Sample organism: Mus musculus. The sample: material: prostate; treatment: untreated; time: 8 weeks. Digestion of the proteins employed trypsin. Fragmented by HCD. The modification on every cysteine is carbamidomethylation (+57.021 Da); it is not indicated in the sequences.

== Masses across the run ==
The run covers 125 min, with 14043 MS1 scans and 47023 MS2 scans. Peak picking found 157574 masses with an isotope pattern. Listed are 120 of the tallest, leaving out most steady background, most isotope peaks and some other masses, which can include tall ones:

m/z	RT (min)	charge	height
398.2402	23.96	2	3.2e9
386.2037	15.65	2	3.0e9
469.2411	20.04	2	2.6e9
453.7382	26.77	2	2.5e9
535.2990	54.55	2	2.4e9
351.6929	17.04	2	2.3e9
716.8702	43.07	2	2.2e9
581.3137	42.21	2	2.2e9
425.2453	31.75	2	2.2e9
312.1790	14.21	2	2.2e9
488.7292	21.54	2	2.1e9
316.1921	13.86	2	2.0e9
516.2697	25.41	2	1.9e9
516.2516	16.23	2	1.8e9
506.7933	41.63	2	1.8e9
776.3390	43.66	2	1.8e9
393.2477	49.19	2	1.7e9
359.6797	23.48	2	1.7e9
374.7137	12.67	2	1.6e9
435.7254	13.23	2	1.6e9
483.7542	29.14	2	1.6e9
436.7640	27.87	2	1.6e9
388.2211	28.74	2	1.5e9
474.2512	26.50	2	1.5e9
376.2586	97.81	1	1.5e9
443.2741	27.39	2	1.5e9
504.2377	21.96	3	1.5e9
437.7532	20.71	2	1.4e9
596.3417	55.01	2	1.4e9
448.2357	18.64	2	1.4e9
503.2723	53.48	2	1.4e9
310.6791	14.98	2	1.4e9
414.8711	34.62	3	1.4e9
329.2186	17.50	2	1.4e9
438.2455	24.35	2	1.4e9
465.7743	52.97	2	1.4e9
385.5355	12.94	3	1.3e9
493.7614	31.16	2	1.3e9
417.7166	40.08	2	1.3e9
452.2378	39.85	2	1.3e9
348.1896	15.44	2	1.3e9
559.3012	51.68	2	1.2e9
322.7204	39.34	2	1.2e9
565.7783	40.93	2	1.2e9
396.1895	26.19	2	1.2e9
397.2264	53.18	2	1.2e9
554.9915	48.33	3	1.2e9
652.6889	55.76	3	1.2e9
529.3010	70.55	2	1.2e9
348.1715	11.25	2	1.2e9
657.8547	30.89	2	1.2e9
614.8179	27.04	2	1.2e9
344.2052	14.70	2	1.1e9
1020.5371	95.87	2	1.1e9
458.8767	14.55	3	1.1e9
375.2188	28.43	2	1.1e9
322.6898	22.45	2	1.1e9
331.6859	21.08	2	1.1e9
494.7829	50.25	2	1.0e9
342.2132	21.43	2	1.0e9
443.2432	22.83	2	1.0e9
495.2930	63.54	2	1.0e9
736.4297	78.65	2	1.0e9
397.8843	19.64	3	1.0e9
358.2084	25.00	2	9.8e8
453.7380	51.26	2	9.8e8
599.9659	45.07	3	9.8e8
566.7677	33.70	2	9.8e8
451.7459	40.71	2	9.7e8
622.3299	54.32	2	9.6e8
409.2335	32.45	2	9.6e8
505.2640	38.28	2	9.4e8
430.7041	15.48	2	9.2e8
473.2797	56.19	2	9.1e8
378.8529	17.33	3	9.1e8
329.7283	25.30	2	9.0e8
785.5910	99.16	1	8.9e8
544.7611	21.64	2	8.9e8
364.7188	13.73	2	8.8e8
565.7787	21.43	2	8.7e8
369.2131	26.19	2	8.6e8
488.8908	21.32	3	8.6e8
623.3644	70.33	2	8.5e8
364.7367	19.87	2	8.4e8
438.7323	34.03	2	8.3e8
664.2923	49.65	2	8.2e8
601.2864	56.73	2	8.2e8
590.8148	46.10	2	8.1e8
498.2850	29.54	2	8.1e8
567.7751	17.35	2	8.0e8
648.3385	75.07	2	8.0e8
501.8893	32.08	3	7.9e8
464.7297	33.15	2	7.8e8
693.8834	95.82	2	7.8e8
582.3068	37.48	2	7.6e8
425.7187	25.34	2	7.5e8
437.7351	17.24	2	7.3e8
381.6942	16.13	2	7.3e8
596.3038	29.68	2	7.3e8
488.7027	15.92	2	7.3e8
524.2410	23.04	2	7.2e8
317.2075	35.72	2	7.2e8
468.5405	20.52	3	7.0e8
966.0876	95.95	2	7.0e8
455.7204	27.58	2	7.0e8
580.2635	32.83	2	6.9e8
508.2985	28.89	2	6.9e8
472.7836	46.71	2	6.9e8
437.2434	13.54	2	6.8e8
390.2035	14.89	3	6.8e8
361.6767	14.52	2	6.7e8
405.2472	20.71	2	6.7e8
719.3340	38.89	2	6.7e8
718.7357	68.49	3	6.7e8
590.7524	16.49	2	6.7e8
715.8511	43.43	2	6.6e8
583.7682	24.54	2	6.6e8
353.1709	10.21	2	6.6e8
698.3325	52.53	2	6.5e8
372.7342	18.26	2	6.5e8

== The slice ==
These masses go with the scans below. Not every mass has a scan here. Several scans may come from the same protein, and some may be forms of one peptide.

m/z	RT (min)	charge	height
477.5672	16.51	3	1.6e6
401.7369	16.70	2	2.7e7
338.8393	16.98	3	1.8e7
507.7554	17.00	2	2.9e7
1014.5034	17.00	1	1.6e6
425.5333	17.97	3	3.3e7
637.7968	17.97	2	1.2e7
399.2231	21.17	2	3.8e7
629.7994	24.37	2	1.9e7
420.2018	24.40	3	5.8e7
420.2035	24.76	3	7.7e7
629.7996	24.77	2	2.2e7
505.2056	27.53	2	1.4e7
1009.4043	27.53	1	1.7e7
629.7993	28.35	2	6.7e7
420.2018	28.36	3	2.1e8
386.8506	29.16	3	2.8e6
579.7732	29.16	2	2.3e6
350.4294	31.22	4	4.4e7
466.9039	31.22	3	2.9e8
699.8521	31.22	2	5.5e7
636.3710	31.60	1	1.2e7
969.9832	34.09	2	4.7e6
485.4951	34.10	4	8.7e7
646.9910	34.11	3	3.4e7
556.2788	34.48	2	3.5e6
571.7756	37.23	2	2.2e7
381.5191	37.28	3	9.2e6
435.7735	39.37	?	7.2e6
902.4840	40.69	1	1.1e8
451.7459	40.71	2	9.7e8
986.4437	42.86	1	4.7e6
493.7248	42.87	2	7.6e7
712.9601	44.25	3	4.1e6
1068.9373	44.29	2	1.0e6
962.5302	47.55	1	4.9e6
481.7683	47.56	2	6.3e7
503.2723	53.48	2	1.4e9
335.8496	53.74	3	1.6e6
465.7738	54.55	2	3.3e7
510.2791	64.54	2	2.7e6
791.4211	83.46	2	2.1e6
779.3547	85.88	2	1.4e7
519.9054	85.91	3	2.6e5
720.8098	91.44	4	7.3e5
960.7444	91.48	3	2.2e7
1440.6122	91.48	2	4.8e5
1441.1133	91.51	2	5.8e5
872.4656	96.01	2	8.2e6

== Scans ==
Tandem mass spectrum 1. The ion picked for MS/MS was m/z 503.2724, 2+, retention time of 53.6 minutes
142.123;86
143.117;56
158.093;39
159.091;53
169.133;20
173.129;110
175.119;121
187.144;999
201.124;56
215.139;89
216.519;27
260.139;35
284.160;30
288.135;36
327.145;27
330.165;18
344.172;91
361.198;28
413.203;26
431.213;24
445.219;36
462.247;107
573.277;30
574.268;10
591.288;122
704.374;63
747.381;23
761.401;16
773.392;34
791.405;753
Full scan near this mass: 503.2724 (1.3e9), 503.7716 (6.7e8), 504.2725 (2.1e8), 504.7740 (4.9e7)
What each peak is: y1-NH3 = 158.093, Imm-W = 159.091, IS-CO internal = 173.129, y1 = 175.119, a2 = 187.144, IS internal = 201.124, b2 = 215.139, TW-CO internal = 260.139, b3-H2O = 284.160, TW internal = 288.135, SIE internal = 330.165, y2-NH3 = 344.172, y2 = 361.198, SIET internal = 431.213, y3-NH3 = 445.219, y3 = 462.247, y4-H2O = 573.277, y4-NH3 = 574.268, y4 = 591.288, y5 = 704.374, y6-H2O = 773.392, y6 = 791.405
Shortlist:
* TISIETWR | 99%

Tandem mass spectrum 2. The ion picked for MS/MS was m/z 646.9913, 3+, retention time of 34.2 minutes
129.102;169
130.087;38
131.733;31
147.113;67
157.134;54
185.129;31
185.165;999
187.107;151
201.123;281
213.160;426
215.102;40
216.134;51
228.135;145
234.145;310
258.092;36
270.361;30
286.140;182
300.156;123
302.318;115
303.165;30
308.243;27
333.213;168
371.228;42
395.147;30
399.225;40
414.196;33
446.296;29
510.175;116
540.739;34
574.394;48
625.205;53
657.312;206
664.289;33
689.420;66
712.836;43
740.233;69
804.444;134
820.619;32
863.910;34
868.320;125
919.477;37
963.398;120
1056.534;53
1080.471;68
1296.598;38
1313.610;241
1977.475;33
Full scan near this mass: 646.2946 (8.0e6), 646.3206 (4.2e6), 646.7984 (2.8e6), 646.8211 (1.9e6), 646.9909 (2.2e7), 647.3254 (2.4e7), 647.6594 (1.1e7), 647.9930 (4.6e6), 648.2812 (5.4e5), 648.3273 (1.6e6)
What each peak is: y1-H2O = 129.102, y1-NH3 = 130.087, y1 = 147.113, LA-CO internal = 157.134, LA internal = 185.129, a2 = 185.165, VS internal = 187.107, b2 = 213.160, DV internal = 215.102, y2-H2O = 216.134, VQ internal = 228.135, y2 = 234.145, PC internal = 258.092, ADV internal = 286.140, LAD internal = 300.156, y3 = 333.213, a4 = 371.228, PCH internal = 395.147, b4 = 399.225, ADVQ internal = 414.196, y4 = 446.296, PCHD internal = 510.175, y5 = 574.394, PCHDN(deam) internal = 625.205, y11 2+ = 657.312, y6 = 689.420, y12-NH3 2+ = 712.836, PCHDN(deam)D internal = 740.233, y7 = 804.444, y15 2+ = 863.910, y8 = 919.477, y9 = 1056.534, y11-NH3 = 1296.598, y11 = 1313.610
Shortlist:
* VLADVQPCHDN(deam)DKIVSK | 99%

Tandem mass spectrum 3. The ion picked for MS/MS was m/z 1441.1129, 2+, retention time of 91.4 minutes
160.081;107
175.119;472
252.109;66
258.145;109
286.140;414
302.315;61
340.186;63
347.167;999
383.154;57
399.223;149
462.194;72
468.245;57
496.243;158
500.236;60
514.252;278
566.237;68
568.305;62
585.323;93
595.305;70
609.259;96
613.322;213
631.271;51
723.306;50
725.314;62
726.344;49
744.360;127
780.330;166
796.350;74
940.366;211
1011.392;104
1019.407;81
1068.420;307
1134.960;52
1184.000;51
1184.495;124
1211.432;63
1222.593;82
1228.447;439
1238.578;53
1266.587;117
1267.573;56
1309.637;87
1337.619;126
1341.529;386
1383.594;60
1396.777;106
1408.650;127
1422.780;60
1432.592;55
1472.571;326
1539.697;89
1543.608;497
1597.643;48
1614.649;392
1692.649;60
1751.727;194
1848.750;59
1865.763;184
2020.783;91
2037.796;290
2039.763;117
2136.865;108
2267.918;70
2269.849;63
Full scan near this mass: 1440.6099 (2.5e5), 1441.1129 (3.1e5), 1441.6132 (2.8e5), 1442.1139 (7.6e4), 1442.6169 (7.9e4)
What each peak is: y1 = 175.119, NH internal = 252.109, a3 = 258.145, b3 = 286.140, y3 = 347.167, b4 = 399.223, y4 = 462.194, b5-H2O = 496.243, b5 = 514.252, a6 = 585.323, b6-H2O = 595.305, y5 = 609.259, b6 = 613.322, y6 = 723.306, b7-H2O = 726.344, b7 = 744.360, y7 = 780.330, y8 = 940.366, y9 = 1011.392, y19 2+ = 1019.407, y10 = 1068.420, y22 2+ = 1184.000, y22 2+ 13C = 1184.495, y11-NH3 = 1211.432, y11 = 1228.447, a12 = 1238.578, b12 = 1266.587, b13 = 1337.619, y12 = 1341.529, b14 = 1408.650, y13 = 1472.571, b15 = 1539.697, y14 = 1543.608, y15 = 1614.649, y17 = 1865.763, y19-NH3 = 2020.783, y19 = 2037.796, y20 = 2136.865, y21 = 2267.918
Shortlist:
* DGLLDVMVGDNHAAMLCGACGNFDGDR with an M+1 precursor | 99%

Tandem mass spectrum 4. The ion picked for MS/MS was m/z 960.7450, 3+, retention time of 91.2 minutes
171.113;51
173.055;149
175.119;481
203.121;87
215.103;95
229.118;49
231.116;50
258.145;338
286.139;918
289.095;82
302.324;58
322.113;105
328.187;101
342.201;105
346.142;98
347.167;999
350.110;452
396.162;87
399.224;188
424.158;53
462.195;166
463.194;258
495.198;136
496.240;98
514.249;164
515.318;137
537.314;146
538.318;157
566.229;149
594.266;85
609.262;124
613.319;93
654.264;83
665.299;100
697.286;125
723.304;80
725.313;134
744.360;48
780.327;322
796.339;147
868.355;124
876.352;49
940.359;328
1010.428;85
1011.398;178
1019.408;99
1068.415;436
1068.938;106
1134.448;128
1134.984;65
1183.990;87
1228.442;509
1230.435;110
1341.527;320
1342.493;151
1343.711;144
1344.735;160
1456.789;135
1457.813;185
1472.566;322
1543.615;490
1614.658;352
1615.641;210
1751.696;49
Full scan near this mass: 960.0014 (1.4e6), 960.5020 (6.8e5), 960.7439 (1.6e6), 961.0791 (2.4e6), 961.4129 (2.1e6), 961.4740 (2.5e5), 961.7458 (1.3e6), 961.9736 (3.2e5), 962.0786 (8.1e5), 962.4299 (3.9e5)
What each peak is: GL internal = 171.113, b2 = 173.055, y1 = 175.119, VM-CO internal = 203.121, DV internal = 215.103, LD internal = 229.118, VM internal = 231.116, a3 = 258.145, b3 = 286.139, CGA internal = 289.095, LDV internal = 328.187, LLD internal = 342.201, DVM internal = 346.142, y3 = 347.167, b4 = 399.224, GDNH internal = 424.158, y4 = 462.195, b5-H2O = 496.240, b5 = 514.249, y5 = 609.262, b6 = 613.319, y6 = 723.304, b7 = 744.360, y7 = 780.327, y16 2+ = 876.352, y8 = 940.359, y9 = 1011.398, y19 2+ = 1019.408, y10 = 1068.415, y20 2+ = 1068.938, y21 2+ = 1134.448, y22 2+ = 1183.990, y11 = 1228.442, y12 = 1341.527, y13 = 1472.566, y14 = 1543.615, y15 = 1614.658, y16 = 1751.696
Shortlist:
* DGLLDVMVGDNHAAMLCGACGNFDGDR | 99%

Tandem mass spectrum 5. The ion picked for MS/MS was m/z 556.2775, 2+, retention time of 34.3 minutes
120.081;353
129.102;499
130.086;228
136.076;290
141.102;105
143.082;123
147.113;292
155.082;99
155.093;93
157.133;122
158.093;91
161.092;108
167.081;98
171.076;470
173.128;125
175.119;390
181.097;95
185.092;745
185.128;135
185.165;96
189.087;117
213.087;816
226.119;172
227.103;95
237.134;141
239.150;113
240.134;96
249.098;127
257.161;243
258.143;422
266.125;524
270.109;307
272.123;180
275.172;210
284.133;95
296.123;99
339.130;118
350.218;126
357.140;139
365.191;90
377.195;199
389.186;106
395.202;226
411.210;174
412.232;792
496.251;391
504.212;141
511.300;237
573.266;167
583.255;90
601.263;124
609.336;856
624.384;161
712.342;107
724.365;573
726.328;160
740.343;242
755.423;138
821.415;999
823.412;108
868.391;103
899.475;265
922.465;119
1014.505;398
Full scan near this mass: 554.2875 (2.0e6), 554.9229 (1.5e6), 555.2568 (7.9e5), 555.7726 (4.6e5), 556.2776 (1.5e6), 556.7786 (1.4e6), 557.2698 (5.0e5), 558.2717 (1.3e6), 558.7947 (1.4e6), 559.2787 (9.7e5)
What each peak is: y1-H2O = 129.102, y1-NH3 = 130.086, y1 = 147.113, a2 = 185.092, b2 = 213.087, y2-H2O = 257.161, y2-NH3 = 258.143, b3 = 270.109, y2 = 275.172, b4-H2O = 339.130, LVH internal = 350.218, b4 = 357.140, VHQ internal = 365.191, GSML internal = 389.186, y3-NH3 = 395.202, y3 = 412.232, y4 = 511.300, a6 = 573.266, b6-H2O = 583.255, b6 = 601.263, y5 = 624.384, y6 = 755.423, y8 = 899.475, y9 = 1014.505
Shortlist:
* PDGSMLVHQK | 90%

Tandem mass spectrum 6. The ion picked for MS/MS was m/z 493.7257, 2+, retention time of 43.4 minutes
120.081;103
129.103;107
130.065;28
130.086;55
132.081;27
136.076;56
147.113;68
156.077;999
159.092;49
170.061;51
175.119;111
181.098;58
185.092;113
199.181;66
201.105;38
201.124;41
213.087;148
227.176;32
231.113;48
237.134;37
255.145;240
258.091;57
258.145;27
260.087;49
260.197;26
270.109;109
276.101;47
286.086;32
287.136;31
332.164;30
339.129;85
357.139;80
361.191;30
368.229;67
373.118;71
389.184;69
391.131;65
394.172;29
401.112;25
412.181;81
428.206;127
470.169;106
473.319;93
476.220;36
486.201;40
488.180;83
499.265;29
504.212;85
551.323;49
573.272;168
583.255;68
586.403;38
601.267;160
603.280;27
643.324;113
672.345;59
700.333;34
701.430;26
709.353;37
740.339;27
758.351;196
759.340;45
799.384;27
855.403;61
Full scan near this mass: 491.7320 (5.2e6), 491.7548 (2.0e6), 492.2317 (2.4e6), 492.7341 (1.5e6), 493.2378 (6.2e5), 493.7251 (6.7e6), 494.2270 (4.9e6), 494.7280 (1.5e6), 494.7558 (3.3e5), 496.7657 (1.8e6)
What each peak is: y1 = 156.077, a2 = 201.105, y2-H2O = 237.134, y2 = 255.145, GSM-H2O internal = 258.091, DGS internal = 260.087, PDG internal = 270.109, GSM internal = 276.101, SML internal = 332.164, PDGS internal = 357.139, y3 = 368.229, GSML internal = 389.184, DGSM internal = 391.131, y8 2+ = 428.206, b5-H2O = 470.169, b5 = 488.180, y4 = 499.265, PDGSML internal = 601.267, y6 = 643.324, y7-H2O = 740.339, y7 = 758.351, y8 = 855.403
Shortlist:
* MPDGSMLVH | 99%

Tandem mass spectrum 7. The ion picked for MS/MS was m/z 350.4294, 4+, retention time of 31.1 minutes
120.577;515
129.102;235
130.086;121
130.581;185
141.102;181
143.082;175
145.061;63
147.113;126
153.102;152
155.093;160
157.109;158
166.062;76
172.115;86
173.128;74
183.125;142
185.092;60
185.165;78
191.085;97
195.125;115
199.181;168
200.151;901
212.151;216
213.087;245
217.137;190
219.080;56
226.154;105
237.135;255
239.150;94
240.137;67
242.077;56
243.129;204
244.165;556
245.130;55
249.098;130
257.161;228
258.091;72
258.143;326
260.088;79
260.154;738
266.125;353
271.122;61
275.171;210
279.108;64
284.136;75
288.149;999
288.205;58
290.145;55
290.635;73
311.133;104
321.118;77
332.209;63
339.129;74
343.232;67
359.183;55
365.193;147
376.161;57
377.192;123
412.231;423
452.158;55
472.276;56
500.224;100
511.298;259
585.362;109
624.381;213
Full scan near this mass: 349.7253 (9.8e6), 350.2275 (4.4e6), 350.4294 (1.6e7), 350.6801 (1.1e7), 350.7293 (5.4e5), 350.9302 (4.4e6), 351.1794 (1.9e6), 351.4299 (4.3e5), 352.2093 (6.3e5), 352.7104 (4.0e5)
Relative to scan 5, this peptide measures about 287.15 Da heavier. The peaks in common include that scan's y1, y2, y3, y4 and y5. Shifted by that mass: that scan's b2 to 500.224 (b4 here).
What each peak is: y1-H2O = 129.102, y1-NH3 = 130.086, y1 = 147.113, DGS-H2O internal = 242.077, y2-H2O = 257.161, y2-NH3 = 258.143, DGS internal = 260.088, a2 = 260.154, b2-NH3 = 271.122, y2 = 275.171, b2 = 288.149, VHQ internal = 365.193, y3 = 412.231, b4 = 500.224, y4 = 511.298, y5 = 624.381
Shortlist:
* RMPDGSMLVHQK | 99%

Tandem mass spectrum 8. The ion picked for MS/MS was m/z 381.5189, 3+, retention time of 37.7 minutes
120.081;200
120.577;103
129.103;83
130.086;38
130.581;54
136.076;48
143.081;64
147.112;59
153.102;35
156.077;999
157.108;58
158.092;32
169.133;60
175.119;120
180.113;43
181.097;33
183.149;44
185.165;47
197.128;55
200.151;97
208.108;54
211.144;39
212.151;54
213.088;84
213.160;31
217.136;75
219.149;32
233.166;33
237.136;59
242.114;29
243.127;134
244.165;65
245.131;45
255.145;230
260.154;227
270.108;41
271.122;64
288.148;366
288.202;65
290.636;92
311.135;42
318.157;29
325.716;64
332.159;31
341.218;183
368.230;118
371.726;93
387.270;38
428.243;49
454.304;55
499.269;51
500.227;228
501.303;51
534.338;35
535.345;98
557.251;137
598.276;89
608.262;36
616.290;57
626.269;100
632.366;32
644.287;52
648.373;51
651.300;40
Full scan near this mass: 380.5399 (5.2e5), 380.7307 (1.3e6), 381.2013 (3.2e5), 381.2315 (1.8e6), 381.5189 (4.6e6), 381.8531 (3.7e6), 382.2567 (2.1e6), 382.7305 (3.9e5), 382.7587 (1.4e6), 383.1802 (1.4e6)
Against scan 6, this peptide measures about 156.10 Da heavier. Recurring here: scan 6's y1, y2, y3 and y4. Shifted by that mass: that scan's b5 to 644.287 (b6 here).
What each peak is: y1 = 156.077, LV-CO internal = 185.165, PD internal = 213.088, LV internal = 213.160, ML-CO internal = 217.136, y2-H2O = 237.136, ML internal = 245.131, y2 = 255.145, a2 = 260.154, PDG internal = 270.108, b2-NH3 = 271.122, b2 = 288.148, y3 = 368.230, y4 = 499.269, b4 = 500.227, b5 = 557.251, a6 = 616.290, b6-H2O = 626.269, b6 = 644.287
Shortlist:
* RMPDGSMLVH | 99%

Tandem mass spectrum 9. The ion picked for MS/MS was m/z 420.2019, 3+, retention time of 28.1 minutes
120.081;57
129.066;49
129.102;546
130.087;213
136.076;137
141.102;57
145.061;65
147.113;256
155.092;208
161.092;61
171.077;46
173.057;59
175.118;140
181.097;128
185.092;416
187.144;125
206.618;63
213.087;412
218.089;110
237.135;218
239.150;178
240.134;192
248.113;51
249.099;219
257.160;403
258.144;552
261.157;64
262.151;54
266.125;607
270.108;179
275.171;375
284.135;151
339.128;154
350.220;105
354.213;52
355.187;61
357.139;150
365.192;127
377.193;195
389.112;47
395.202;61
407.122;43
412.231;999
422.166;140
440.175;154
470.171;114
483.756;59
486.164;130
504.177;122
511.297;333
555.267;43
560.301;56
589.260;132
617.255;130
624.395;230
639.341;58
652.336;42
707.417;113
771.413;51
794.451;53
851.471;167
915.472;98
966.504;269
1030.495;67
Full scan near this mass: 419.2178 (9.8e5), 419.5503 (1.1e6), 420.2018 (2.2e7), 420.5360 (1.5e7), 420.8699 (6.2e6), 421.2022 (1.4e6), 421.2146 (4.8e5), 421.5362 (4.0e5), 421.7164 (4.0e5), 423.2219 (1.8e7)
Compared with scan 7, this peptide measures about 140.10 Da lighter. Shared peaks include that scan's y1, y2, y3, y4 and y5.
What each peak is: y1-H2O = 129.102, y1-NH3 = 130.087, y1 = 147.113, y3 2+ = 206.618, y2-H2O = 257.160, y2-NH3 = 258.144, PDG internal = 270.108, y2 = 275.171, LVH internal = 350.220, PDGS internal = 357.139, VHQ internal = 365.192, y3-NH3 = 395.202, DGSM(ox) internal = 407.122, y3 = 412.231, b5-H2O = 470.171, PDGSM(ox) internal = 504.177, y4 = 511.297, y10-H2O 2+ = 555.267, y5 = 624.395, y6-CH4SO = 707.417, y6 = 771.413, y7-CH4SO = 794.451, y8-CH4SO = 851.471, y8 = 915.472, y9-CH4SO = 966.504, y9 = 1030.495
Shortlist:
* MPDGSM(ox)LVHQK | 99%

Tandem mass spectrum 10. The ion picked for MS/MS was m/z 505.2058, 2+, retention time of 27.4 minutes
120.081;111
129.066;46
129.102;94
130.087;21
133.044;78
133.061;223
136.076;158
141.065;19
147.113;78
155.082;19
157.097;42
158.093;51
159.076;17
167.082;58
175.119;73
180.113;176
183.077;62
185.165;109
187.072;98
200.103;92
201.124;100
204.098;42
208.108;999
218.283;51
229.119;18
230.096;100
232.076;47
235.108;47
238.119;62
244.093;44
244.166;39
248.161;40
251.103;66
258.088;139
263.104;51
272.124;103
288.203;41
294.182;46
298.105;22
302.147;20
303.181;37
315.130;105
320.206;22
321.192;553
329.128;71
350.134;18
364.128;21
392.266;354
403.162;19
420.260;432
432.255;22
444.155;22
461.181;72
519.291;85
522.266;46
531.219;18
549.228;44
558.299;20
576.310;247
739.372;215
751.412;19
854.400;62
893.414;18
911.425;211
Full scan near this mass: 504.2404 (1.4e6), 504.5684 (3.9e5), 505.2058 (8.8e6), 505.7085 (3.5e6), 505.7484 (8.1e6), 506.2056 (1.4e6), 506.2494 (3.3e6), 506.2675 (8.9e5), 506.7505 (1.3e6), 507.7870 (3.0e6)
What each peak is: Imm-F = 120.081, Imm-C(cam) = 133.044, y1 = 133.061, b2-NH3 = 183.077, y2-NH3 = 187.072, b2 = 200.103, y2 = 204.098, b3-NH3 = 298.105, b3 = 315.130, y3 = 364.128, y4-NH3 = 444.155, y4 = 461.181, b5-H2O = 531.219, b5 = 549.228
Shortlist:
* AQDFSPCAN | 90%

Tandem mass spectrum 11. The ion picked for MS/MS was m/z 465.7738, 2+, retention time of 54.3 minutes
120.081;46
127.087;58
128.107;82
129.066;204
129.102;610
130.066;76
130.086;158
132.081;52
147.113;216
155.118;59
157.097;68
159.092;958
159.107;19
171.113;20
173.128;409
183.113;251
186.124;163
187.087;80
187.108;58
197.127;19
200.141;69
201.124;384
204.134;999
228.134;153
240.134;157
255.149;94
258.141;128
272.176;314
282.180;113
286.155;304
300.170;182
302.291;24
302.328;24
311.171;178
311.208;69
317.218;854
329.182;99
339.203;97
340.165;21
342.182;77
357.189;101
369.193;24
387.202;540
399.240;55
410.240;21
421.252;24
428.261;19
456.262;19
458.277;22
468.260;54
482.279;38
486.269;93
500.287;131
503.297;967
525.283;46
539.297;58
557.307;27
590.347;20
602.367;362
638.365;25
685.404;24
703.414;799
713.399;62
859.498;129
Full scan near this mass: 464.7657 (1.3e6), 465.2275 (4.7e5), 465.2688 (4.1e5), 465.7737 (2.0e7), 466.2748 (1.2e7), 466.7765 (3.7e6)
What each peak is: b2 = 129.066, y1-H2O = 129.102, y1-NH3 = 130.086, y1 = 147.113, GV internal = 157.097, Imm-W = 159.092, LG internal = 171.113, VT-CO internal = 173.128, VT-H2O internal = 183.113, y2-H2O = 186.124, y2-NH3 = 187.108, a3 = 200.141, VT internal = 201.124, y2 = 204.134, b3 = 228.134, WL-CO internal = 272.176, VW internal = 286.155, WL internal = 300.170, b4-H2O = 311.171, y3 = 317.218, b4 = 329.182, WLG internal = 357.189, TVW-H2O internal = 369.193, TVW internal = 387.202, VWL internal = 399.240, b5-H2O = 410.240, y8-H2O 2+ = 421.252, VWLG internal = 456.262, y4-NH3 = 486.269, TVWL internal = 500.287, y4 = 503.297, y5 = 602.367, y6-H2O = 685.404, y6 = 703.414, y8 = 859.498
Shortlist:
* AGVTVWLGK | 99%

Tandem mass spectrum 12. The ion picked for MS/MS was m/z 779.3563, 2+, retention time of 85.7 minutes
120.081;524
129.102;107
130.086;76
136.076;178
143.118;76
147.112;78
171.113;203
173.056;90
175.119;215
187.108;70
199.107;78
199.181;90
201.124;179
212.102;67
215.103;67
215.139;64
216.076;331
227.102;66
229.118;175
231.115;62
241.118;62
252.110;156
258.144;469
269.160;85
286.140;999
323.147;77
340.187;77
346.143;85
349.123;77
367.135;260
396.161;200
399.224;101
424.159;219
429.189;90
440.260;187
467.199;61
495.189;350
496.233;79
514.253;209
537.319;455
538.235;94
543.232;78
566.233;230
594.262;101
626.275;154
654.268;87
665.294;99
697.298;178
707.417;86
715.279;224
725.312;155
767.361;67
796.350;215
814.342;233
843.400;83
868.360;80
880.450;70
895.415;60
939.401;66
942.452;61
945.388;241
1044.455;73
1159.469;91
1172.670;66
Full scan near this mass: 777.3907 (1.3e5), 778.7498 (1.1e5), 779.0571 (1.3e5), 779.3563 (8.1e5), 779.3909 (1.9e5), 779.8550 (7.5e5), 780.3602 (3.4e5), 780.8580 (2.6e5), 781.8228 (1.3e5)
Compared with scan 4, this peptide measures about 1322.52 Da lighter. The peaks in common include that scan's b2, b3, b4 and b5. Shifted by that mass: that scan's y16 to 429.189 (y4 here).
What each peak is: b2 = 173.056, a3 = 258.144, b3 = 286.140, NHA internal = 323.147, DVM internal = 346.143, DNH internal = 367.135, b4 = 399.224, GDNH internal = 424.159, y4 = 429.189, b5-H2O = 496.233, b5 = 514.253, y5 = 543.232, y7 = 715.279, y8-H2O = 796.350, y8 = 814.342, y9 = 945.388, y10 = 1044.455, y11 = 1159.469
Shortlist:
* DGLLDVMVGDNHAAM | 99%

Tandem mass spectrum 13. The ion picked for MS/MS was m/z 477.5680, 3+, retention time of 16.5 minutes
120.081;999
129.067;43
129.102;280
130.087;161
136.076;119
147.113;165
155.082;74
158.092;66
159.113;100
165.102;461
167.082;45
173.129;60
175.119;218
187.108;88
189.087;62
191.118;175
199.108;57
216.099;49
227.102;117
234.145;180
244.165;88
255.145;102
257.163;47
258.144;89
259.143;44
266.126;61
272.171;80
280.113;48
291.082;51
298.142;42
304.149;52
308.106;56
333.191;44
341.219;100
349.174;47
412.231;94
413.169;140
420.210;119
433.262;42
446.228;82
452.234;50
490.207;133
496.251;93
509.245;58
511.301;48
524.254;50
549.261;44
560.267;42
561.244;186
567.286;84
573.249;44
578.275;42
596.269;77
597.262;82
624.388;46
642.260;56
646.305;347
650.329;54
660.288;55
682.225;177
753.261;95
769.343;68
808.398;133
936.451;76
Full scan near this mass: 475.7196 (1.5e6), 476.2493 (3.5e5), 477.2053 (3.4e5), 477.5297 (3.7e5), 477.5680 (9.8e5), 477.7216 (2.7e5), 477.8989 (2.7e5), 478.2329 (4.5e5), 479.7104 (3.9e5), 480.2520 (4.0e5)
Against scan 7, the neutral mass is about 31.99 Da heavier. Shared peaks include scan 7's y1, y3, y4 and y5.
What each peak is: y1-H2O = 129.102, y1-NH3 = 130.087, y1 = 147.113, y2-H2O = 257.163, y2-NH3 = 258.144, b2 = 304.149, y3 = 412.231, y4 = 511.301, b5 = 573.249, y5 = 624.388, b6-H2O = 642.260, b6 = 660.288
Shortlist:
* RM(ox)PDGSM(ox)LVHQK | 90%

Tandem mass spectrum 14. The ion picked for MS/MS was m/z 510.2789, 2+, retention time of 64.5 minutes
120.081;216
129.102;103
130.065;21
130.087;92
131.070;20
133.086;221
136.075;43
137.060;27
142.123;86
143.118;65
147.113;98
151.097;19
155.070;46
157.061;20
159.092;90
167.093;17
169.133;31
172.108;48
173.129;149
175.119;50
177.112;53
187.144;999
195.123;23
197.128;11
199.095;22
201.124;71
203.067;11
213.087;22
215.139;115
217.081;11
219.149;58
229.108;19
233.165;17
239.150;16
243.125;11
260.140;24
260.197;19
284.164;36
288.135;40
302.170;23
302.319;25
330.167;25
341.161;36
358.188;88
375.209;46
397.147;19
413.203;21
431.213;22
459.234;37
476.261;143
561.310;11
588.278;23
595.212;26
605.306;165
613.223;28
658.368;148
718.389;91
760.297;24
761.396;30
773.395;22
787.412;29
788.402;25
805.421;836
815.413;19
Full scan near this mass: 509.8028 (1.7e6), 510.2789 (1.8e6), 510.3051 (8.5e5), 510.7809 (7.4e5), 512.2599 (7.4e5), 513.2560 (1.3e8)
Compared with scan 1, this peptide measures about 14.01 Da heavier. The peaks in common include that scan's b2. Moved by the same mass: scan 1's y3 to 476.261, y4 to 605.306, y5 to 718.389, y6 to 805.421.
What each peak is: Imm-W = 159.092, y1-NH3 = 172.108, IS-CO internal = 173.129, a2 = 187.144, b2-H2O = 197.128, IS internal = 201.124, b2 = 215.139, TW-CO internal = 260.140, b3-H2O = 284.164, TW internal = 288.135, b3 = 302.170, SIE internal = 330.167, y2-NH3 = 358.188, SIET internal = 431.213, y3-NH3 = 459.234, y3 = 476.261, y4-NH3 = 588.278, y4 = 605.306, y5 = 718.389, y6-H2O = 787.412, y6 = 805.421
Shortlist:
* TISIETWR(me) | 80%

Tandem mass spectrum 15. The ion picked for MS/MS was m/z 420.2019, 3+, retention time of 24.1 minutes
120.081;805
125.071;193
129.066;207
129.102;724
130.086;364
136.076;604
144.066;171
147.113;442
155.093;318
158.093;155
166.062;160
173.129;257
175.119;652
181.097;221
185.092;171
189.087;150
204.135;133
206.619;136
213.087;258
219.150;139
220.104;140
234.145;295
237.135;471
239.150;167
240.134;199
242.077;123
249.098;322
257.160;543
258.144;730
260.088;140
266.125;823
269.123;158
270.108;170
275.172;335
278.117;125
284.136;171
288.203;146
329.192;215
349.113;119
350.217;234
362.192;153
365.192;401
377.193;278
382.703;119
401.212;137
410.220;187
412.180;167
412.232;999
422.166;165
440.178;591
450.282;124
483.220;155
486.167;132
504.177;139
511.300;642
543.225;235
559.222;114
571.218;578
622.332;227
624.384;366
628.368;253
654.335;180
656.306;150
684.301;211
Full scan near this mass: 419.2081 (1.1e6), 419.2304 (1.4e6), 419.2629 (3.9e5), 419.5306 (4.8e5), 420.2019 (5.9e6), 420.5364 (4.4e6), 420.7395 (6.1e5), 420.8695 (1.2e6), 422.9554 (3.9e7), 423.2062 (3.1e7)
Same precursor as scan 9, but 4 min earlier. A modification may sit on another residue here, which would move the fragments between the two sites. Shared peaks include scan 9's y1, y2, y3, y3 2+, y4 and y5.
What each peak is: y1-H2O = 129.102, y1-NH3 = 130.086, y1 = 147.113, b2-CH4SO = 181.097, y3 2+ = 206.619, DGS-H2O internal = 242.077, y2-H2O = 257.160, y2-NH3 = 258.144, DGS internal = 260.088, PDG internal = 270.108, y2 = 275.172, LVH internal = 350.217, VHQ internal = 365.192, y3 = 412.232, b5-CH4SO = 440.178, b5-H2O = 486.167, b5 = 504.177, y4 = 511.300, b6-CH4SO = 571.218, y5 = 624.384, b7-CH4SO = 684.301
Shortlist:
* M(ox)PDGSMLVHQK | 90%
* MPDGSM(ox)LVHQK | 10%
Positional isomers that this scan does not fully resolve.

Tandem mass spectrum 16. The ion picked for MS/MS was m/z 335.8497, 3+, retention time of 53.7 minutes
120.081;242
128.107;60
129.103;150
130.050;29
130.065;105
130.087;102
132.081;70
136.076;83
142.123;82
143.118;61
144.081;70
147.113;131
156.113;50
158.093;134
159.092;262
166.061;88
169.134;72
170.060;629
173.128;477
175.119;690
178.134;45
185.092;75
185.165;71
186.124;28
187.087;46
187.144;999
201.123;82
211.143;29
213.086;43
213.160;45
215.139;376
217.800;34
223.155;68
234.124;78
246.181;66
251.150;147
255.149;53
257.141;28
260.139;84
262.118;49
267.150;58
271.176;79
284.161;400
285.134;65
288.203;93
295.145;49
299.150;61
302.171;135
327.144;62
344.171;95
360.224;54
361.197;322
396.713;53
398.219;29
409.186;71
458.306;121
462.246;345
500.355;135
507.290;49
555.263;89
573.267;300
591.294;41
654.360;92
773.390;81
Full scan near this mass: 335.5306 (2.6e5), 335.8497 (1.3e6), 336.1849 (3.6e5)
Same neutral mass as scan 1, at another charge and at about the same time. Shared peaks include scan 1's b2, y1, y2, y3 and y4.
What each peak is: y1-NH3 = 158.093, Imm-W = 159.092, IS-CO internal = 173.128, y1 = 175.119, a2 = 187.144, IS internal = 201.123, b2 = 215.139, b3-H2O = 284.161, b3 = 302.171, y2-NH3 = 344.171, y2 = 361.197, y3 = 462.246, y4 = 591.294, y6-H2O = 773.390
Shortlist:
* TISIETWR | 99%

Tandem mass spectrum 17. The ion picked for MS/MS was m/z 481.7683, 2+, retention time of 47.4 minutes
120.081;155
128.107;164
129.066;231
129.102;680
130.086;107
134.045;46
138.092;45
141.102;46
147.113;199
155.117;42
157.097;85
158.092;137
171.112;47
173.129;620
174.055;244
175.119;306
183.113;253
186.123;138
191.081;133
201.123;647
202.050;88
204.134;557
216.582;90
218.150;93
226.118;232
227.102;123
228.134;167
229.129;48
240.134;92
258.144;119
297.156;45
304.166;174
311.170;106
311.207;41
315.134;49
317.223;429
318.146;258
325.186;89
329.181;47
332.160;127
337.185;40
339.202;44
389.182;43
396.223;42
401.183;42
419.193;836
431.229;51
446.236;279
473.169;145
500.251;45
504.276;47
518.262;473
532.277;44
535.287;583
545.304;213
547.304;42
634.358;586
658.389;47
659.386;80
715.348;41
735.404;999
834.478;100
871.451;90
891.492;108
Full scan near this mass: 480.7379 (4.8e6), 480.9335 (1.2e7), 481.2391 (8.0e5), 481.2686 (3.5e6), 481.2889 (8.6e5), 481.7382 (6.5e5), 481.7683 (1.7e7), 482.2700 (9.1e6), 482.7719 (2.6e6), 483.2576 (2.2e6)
Relative to scan 11, the neutral mass is about 31.99 Da heavier. Shared peaks include that scan's b2, b3, b4, y1, y2 and y3. Shifted by that mass: scan 11's y4 to 535.287, y5 to 634.358, y6 to 735.404, y8 to 891.492.
What each peak is: b2 = 129.066, y1-H2O = 129.102, y1-NH3 = 130.086, y1 = 147.113, y2-H2O = 186.123, y2 = 204.134, b3 = 228.134, GVT-H2O internal = 240.134, GVT internal = 258.144, b4-H2O = 311.170, y3 = 317.223, b4 = 329.181, W(diox)LG internal = 389.182, TVW(diox)-H2O internal = 401.183, TVW(diox) internal = 419.193, VW(diox)L internal = 431.229, y4-NH3 = 518.262, TVW(diox)L internal = 532.277, y4 = 535.287, y5 = 634.358, y6 = 735.404, y7 = 834.478, y8 = 891.492
Shortlist:
* AGVTVW(diox)LGK | 90%

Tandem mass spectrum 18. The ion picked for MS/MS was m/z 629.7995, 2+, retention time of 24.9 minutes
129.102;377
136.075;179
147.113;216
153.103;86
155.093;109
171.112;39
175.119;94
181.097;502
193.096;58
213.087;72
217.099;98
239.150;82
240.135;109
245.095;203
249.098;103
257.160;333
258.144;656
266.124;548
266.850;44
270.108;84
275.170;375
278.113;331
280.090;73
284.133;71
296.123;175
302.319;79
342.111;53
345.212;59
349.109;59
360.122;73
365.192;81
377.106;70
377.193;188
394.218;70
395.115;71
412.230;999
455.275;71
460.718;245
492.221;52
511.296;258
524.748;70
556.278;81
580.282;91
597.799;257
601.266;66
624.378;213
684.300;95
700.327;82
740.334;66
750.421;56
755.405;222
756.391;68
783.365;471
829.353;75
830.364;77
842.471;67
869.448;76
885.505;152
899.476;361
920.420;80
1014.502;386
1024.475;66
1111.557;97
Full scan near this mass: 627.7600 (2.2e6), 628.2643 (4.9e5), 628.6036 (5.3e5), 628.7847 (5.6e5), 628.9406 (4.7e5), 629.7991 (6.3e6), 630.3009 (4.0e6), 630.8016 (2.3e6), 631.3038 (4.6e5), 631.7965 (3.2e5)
The same neutral mass as scan 9, in a different charge state, but 3 min earlier. A modification may sit on another residue here, which would move the fragments between the two sites. The peaks in common include that scan's y1, y2, y3 and y4.
What each peak is: y1-H2O = 129.102, y1 = 147.113, b2-CH4SO = 181.097, a2 = 217.099, b2 = 245.095, y2-H2O = 257.160, y2-NH3 = 258.144, PDG internal = 270.108, y2 = 275.170, b3-CH4SO = 296.123, b3-H2O = 342.111, b3 = 360.122, VHQ internal = 365.192, y3-H2O = 394.218, y3 = 412.230, y4 = 511.296, y10 2+ = 556.278, parent-CH4SO 2+ = 597.799, PDGSML internal = 601.266, y5 = 624.378, b7-CH4SO = 684.300, b8-CH4SO = 783.365, b8-H2O = 829.353, b8-H2O 13C = 830.364, y8 = 899.476, y9 = 1014.502, y10 = 1111.557
Shortlist:
* M(ox)PDGSMLVHQK | 99%

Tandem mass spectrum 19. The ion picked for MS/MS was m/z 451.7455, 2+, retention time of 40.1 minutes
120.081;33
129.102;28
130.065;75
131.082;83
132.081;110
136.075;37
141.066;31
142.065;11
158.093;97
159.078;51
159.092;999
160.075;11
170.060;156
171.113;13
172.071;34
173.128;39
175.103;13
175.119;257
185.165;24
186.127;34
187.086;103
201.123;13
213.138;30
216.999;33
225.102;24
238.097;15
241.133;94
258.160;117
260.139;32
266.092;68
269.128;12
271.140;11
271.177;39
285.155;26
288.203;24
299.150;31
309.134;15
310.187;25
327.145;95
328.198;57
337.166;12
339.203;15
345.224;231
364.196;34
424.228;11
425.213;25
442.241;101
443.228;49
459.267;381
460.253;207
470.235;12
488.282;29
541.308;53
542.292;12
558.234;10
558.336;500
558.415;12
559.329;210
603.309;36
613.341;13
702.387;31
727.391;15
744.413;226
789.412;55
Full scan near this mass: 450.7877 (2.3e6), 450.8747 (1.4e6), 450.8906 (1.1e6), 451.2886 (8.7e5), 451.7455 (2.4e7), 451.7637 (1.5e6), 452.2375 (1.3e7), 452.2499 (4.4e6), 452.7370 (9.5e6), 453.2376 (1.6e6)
What each peak is: a2 = 131.082, b2-H2O = 141.066, y1-NH3 = 158.093, b2 = 159.078, Imm-W = 159.092, GL internal = 171.113, NG internal = 172.071, y1 = 175.119, VNG internal = 271.140, y2-NH3 = 271.177, NGL internal = 285.155, y2 = 288.203, b3-H2O = 327.145, y3-NH3 = 328.198, y3 = 345.224, y6-NH3 2+ = 364.196, y4-NH3 = 442.241, parent-NH3 2+ = 443.228, y4 = 459.267, y5-NH3 = 541.308, y5 = 558.336, y6-NH3 = 727.391, y6 = 744.413
Shortlist:
* GTWVNGLR | 99%

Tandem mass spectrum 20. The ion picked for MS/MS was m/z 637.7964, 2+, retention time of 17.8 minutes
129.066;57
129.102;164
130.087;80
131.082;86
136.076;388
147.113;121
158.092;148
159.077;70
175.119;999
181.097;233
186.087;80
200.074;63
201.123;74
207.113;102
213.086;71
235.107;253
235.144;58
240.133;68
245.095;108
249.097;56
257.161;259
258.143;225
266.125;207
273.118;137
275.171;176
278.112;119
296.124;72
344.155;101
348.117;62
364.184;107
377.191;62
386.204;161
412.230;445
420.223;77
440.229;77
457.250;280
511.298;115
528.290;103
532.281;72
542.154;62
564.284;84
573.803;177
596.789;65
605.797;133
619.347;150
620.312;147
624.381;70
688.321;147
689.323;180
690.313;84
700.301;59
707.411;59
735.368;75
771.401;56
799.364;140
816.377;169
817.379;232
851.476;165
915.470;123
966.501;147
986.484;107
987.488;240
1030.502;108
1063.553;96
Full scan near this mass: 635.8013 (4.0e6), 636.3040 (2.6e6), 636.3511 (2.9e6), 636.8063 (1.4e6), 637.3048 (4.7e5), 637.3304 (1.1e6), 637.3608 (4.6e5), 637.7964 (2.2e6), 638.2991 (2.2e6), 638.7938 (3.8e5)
Relative to scan 18, the neutral mass is about 15.99 Da heavier. Recurring here: that scan's b2, y1, y2, y3, y4 and y5. Shifted by that mass, divided by the ion's charge: that scan's y8 to 915.470, y9 to 1030.502, y10 2+ to 564.284.
What each peak is: y1-H2O = 129.102, y1-NH3 = 130.087, y1 = 147.113, b2-CH4SO = 181.097, b2 = 245.095, y2-H2O = 257.161, y2-NH3 = 258.143, y2 = 275.171, b3-CH4SO = 296.124, y3 = 412.230, y4 = 511.298, y10-CH4SO 2+ = 532.281, y10 2+ = 564.284, parent-CH4SO 2+ = 605.797, y5 = 624.381, b7-CH4SO = 700.301, b8-CH4SO = 799.364, y8-CH4SO = 851.476, y8 = 915.470, y9-CH4SO = 966.501, y9 = 1030.502, y10-CH4SO = 1063.553
Shortlist:
* M(ox)PDGSM(ox)LVHQK | 99%

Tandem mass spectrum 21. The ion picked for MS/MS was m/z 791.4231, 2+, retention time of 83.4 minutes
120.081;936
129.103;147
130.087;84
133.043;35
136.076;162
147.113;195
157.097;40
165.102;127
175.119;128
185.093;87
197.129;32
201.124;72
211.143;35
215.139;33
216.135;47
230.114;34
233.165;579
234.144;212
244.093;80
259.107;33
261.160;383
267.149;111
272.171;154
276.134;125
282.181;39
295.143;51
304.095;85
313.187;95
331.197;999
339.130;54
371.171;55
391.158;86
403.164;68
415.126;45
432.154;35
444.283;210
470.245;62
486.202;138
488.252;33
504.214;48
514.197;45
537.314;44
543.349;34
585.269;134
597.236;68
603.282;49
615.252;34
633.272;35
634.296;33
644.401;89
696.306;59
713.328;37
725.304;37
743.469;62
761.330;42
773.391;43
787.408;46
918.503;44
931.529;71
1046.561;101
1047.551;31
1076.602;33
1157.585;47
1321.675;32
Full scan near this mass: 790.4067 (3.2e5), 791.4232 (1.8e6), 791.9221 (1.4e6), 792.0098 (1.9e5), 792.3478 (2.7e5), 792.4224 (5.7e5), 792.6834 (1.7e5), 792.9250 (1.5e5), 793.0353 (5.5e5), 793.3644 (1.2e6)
What each peak is: Imm-F = 120.081, y1-H2O = 129.103, y1-NH3 = 130.087, y1 = 147.113, PS-CO internal = 157.097, PS internal = 185.093, VT internal = 201.124, IP internal = 211.143, y2-H2O = 216.135, a2 = 233.165, y2 = 234.144, QD internal = 244.093, b2 = 261.160, FF-CO internal = 267.149, FQ internal = 276.134, FF internal = 295.143, DGM internal = 304.095, y3-H2O = 313.187, y3 = 331.197, FQD internal = 391.158, DGMV internal = 403.164, QDGM internal = 432.154, y4 = 444.283, y5 = 543.349, b5-NH3 = 634.296, y6 = 644.401, y7 = 743.469, y9 = 931.529, y10 = 1046.561, y11-NH3 = 1157.585, y12 = 1321.675
Shortlist:
* IFFQDGMVTVIPSK | 99%

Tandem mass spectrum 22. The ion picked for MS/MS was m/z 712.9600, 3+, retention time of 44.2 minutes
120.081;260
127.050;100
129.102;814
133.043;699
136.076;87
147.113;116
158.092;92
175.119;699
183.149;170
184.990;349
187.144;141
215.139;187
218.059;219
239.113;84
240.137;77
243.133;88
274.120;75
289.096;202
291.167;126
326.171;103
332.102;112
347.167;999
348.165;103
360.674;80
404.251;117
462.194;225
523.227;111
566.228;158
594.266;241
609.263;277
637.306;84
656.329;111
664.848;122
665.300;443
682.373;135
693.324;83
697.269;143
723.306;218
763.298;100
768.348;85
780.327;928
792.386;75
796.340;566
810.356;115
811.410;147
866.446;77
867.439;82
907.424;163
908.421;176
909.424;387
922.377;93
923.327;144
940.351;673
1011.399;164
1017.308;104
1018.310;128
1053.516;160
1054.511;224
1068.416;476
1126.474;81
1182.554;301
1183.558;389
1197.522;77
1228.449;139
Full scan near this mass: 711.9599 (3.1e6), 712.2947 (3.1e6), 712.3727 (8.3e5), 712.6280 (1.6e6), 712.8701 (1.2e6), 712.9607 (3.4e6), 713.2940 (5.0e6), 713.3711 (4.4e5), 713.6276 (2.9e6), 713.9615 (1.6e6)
Relative to scan 4, the neutral mass is about 743.36 Da lighter. The peaks in common include that scan's y4, y5, y6, y7, y8, y9, y10 and y11.
What each peak is: Imm-F = 120.081, a2 = 129.102, Imm-C(cam) = 133.043, y1-NH3 = 158.092, y1 = 175.119, CG internal = 218.059, LC internal = 274.120, CGA internal = 289.096, CGN internal = 332.102, y3 = 347.167, y4 = 462.194, b5 = 523.227, b6 = 594.266, y5 = 609.263, a7 = 637.306, b7 = 665.300, y6 = 723.306, y7-NH3 = 763.298, a8 = 768.348, y7 = 780.327, b8 = 796.340, b9 = 909.424, y8-NH3 = 923.327, y8 = 940.351, y9 = 1011.399, y10 = 1068.416, b11 = 1126.474, b12 = 1197.522, y11 = 1228.449
Shortlist:
* VGDNHAAMLCGACGNFDGDR | 99%

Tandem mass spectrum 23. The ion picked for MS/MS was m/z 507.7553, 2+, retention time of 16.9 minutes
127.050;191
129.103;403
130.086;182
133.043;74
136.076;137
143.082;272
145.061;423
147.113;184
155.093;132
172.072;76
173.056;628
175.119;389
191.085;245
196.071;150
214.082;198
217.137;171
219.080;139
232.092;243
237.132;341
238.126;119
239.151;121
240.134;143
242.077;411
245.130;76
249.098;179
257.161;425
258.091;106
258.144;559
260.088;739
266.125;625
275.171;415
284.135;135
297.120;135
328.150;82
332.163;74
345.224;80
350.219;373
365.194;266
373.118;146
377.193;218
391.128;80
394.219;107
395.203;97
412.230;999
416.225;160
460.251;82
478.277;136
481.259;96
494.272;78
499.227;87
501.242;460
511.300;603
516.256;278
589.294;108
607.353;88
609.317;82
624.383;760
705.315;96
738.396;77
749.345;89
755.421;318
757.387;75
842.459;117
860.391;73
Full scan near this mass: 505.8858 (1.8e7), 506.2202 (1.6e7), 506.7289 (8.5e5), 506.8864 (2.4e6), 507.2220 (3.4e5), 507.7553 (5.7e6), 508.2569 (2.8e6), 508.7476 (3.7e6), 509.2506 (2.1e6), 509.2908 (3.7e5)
Relative to scan 5, this peptide measures about 97.04 Da lighter. Shared peaks include scan 5's y1, y2, y3, y4, y5 and y6. Shifted by that mass: that scan's b4 to 260.088 (b3 here).
What each peak is: y1-H2O = 129.103, y1-NH3 = 130.086, a2 = 145.061, y1 = 147.113, b2 = 173.056, SM-CO internal = 191.085, ML-CO internal = 217.137, SM internal = 219.080, a3 = 232.092, b3-H2O = 242.077, ML internal = 245.130, y2-H2O = 257.161, y2-NH3 = 258.144, b3 = 260.088, HQ internal = 266.125, y2 = 275.171, SML internal = 332.163, LVH internal = 350.219, VHQ internal = 365.194, b4-H2O = 373.118, b4 = 391.128, y3-H2O = 394.219, y3-NH3 = 395.203, y3 = 412.230, LVHQ internal = 478.277, MLVH internal = 481.259, y4-NH3 = 494.272, y4 = 511.300, y5-NH3 = 607.353, y5 = 624.383, y6-NH3 = 738.396, y6 = 755.421, y7 = 842.459
Shortlist:
* DGSMLVHQK | 99%

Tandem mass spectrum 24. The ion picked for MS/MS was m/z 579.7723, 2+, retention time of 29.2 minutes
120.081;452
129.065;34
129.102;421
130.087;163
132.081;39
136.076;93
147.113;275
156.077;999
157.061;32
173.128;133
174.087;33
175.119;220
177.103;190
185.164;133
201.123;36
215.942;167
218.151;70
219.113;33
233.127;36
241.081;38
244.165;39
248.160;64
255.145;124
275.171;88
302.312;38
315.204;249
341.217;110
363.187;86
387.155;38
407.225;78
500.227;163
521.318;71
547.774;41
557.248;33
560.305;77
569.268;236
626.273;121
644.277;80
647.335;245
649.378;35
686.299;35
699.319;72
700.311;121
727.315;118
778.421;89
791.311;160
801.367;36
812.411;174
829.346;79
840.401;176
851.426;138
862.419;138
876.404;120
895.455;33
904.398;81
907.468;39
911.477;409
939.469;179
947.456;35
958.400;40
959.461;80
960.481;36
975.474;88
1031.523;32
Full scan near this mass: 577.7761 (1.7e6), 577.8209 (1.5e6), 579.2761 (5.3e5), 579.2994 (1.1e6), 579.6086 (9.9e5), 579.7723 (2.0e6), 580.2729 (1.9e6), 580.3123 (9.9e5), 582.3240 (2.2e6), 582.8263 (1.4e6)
Compared with scan 8, the neutral mass is about 16.00 Da heavier. Recurring here: scan 8's b4, b5, b6, y1 and y2.
What each peak is: y1 = 156.077, y2 = 255.145, b7-H2O 2+ = 387.155, b4 = 500.227, parent-CH4SO 2+ = 547.774, b5 = 557.248, b6-H2O = 626.273, b6 = 644.277, b7-CH4SO = 727.315, b7 = 791.311, b8-CH4SO = 840.401, a8 = 876.404, b8 = 904.398, b9-CH4SO = 939.469
Shortlist:
* RMPDGSM(ox)LVH | 99%

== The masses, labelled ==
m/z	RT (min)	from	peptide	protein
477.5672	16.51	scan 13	RM(ox)PDGSM(ox)LVHQK	Fcgbpl1
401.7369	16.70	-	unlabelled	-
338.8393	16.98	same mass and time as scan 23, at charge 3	DGSMLVHQK	Fcgbpl1
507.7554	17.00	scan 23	DGSMLVHQK	Fcgbpl1
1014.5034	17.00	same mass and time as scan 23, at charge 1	DGSMLVHQK	Fcgbpl1
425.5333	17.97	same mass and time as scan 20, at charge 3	M(ox)PDGSM(ox)LVHQK	Fcgbpl1
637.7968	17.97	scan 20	M(ox)PDGSM(ox)LVHQK	Fcgbpl1
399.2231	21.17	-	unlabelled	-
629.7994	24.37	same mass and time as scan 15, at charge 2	M(ox)PDGSMLVHQK (site uncertain)	Fcgbpl1
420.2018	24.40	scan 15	M(ox)PDGSMLVHQK (site uncertain)	Fcgbpl1
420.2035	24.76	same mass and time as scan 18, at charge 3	M(ox)PDGSMLVHQK	Fcgbpl1
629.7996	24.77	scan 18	M(ox)PDGSMLVHQK	Fcgbpl1
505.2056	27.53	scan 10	AQDFSPCAN	Fcgbpl1
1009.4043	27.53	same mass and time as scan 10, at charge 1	AQDFSPCAN	Fcgbpl1
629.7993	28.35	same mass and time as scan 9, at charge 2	MPDGSM(ox)LVHQK	Fcgbpl1
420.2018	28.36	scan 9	MPDGSM(ox)LVHQK	Fcgbpl1
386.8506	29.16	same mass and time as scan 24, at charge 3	RMPDGSM(ox)LVH	Fcgbpl1
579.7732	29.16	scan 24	RMPDGSM(ox)LVH	Fcgbpl1
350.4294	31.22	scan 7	RMPDGSMLVHQK	Fcgbpl1
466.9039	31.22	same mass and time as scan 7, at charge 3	RMPDGSMLVHQK	Fcgbpl1
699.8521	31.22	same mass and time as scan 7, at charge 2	RMPDGSMLVHQK	Fcgbpl1
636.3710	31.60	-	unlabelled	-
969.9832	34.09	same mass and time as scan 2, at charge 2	VLADVQPCHDN(deam)DKIVSK	Fcgbpl1
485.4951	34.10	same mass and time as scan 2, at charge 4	VLADVQPCHDN(deam)DKIVSK	Fcgbpl1
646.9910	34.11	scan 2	VLADVQPCHDN(deam)DKIVSK	Fcgbpl1
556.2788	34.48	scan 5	PDGSMLVHQK	Fcgbpl1
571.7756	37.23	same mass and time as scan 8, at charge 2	RMPDGSMLVH	Fcgbpl1
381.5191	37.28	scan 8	RMPDGSMLVH	Fcgbpl1
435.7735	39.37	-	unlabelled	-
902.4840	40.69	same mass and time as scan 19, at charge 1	GTWVNGLR	Fcgbpl1
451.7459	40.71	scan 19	GTWVNGLR	Fcgbpl1
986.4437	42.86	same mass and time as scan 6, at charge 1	MPDGSMLVH	Fcgbpl1
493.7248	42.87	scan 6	MPDGSMLVH	Fcgbpl1
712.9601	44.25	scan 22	VGDNHAAMLCGACGNFDGDR	Fcgbpl1
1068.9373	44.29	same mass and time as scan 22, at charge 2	VGDNHAAMLCGACGNFDGDR	Fcgbpl1
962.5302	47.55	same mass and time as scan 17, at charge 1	AGVTVW(diox)LGK	Fcgbpl1
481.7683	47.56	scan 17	AGVTVW(diox)LGK	Fcgbpl1
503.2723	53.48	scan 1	TISIETWR	Fcgbpl1
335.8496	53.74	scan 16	TISIETWR	Fcgbpl1
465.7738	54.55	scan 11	AGVTVWLGK	Fcgbpl1
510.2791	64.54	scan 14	TISIETWR(me) (uncertain)	Fcgbpl1, if the peptide is right
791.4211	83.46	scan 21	IFFQDGMVTVIPSK	Fcgbpl1
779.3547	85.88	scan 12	DGLLDVMVGDNHAAM	Fcgbpl1
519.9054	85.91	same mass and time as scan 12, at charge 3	DGLLDVMVGDNHAAM	Fcgbpl1
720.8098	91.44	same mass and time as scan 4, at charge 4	DGLLDVMVGDNHAAMLCGACGNFDGDR	Fcgbpl1
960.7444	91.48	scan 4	DGLLDVMVGDNHAAMLCGACGNFDGDR	Fcgbpl1
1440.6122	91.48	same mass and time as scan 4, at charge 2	DGLLDVMVGDNHAAMLCGACGNFDGDR	Fcgbpl1
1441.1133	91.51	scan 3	DGLLDVMVGDNHAAMLCGACGNFDGDR with an M+1 precursor	Fcgbpl1
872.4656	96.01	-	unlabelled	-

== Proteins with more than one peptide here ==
- Scans 1, 2, 3, 4, 5, 6, 7, 8, 9, 10, 11, 12, 13, 15, 16, 17, 18, 19, 20, 21, 22, 23 and 24: 15 peptides of Mucin-2 (Fcgbpl1, E9PVG8). These scans cover residues 2453-2469, 2472-2493, 2508-2555 and 2565-2581 of its 2581 residues. Scan 14 may belong here too.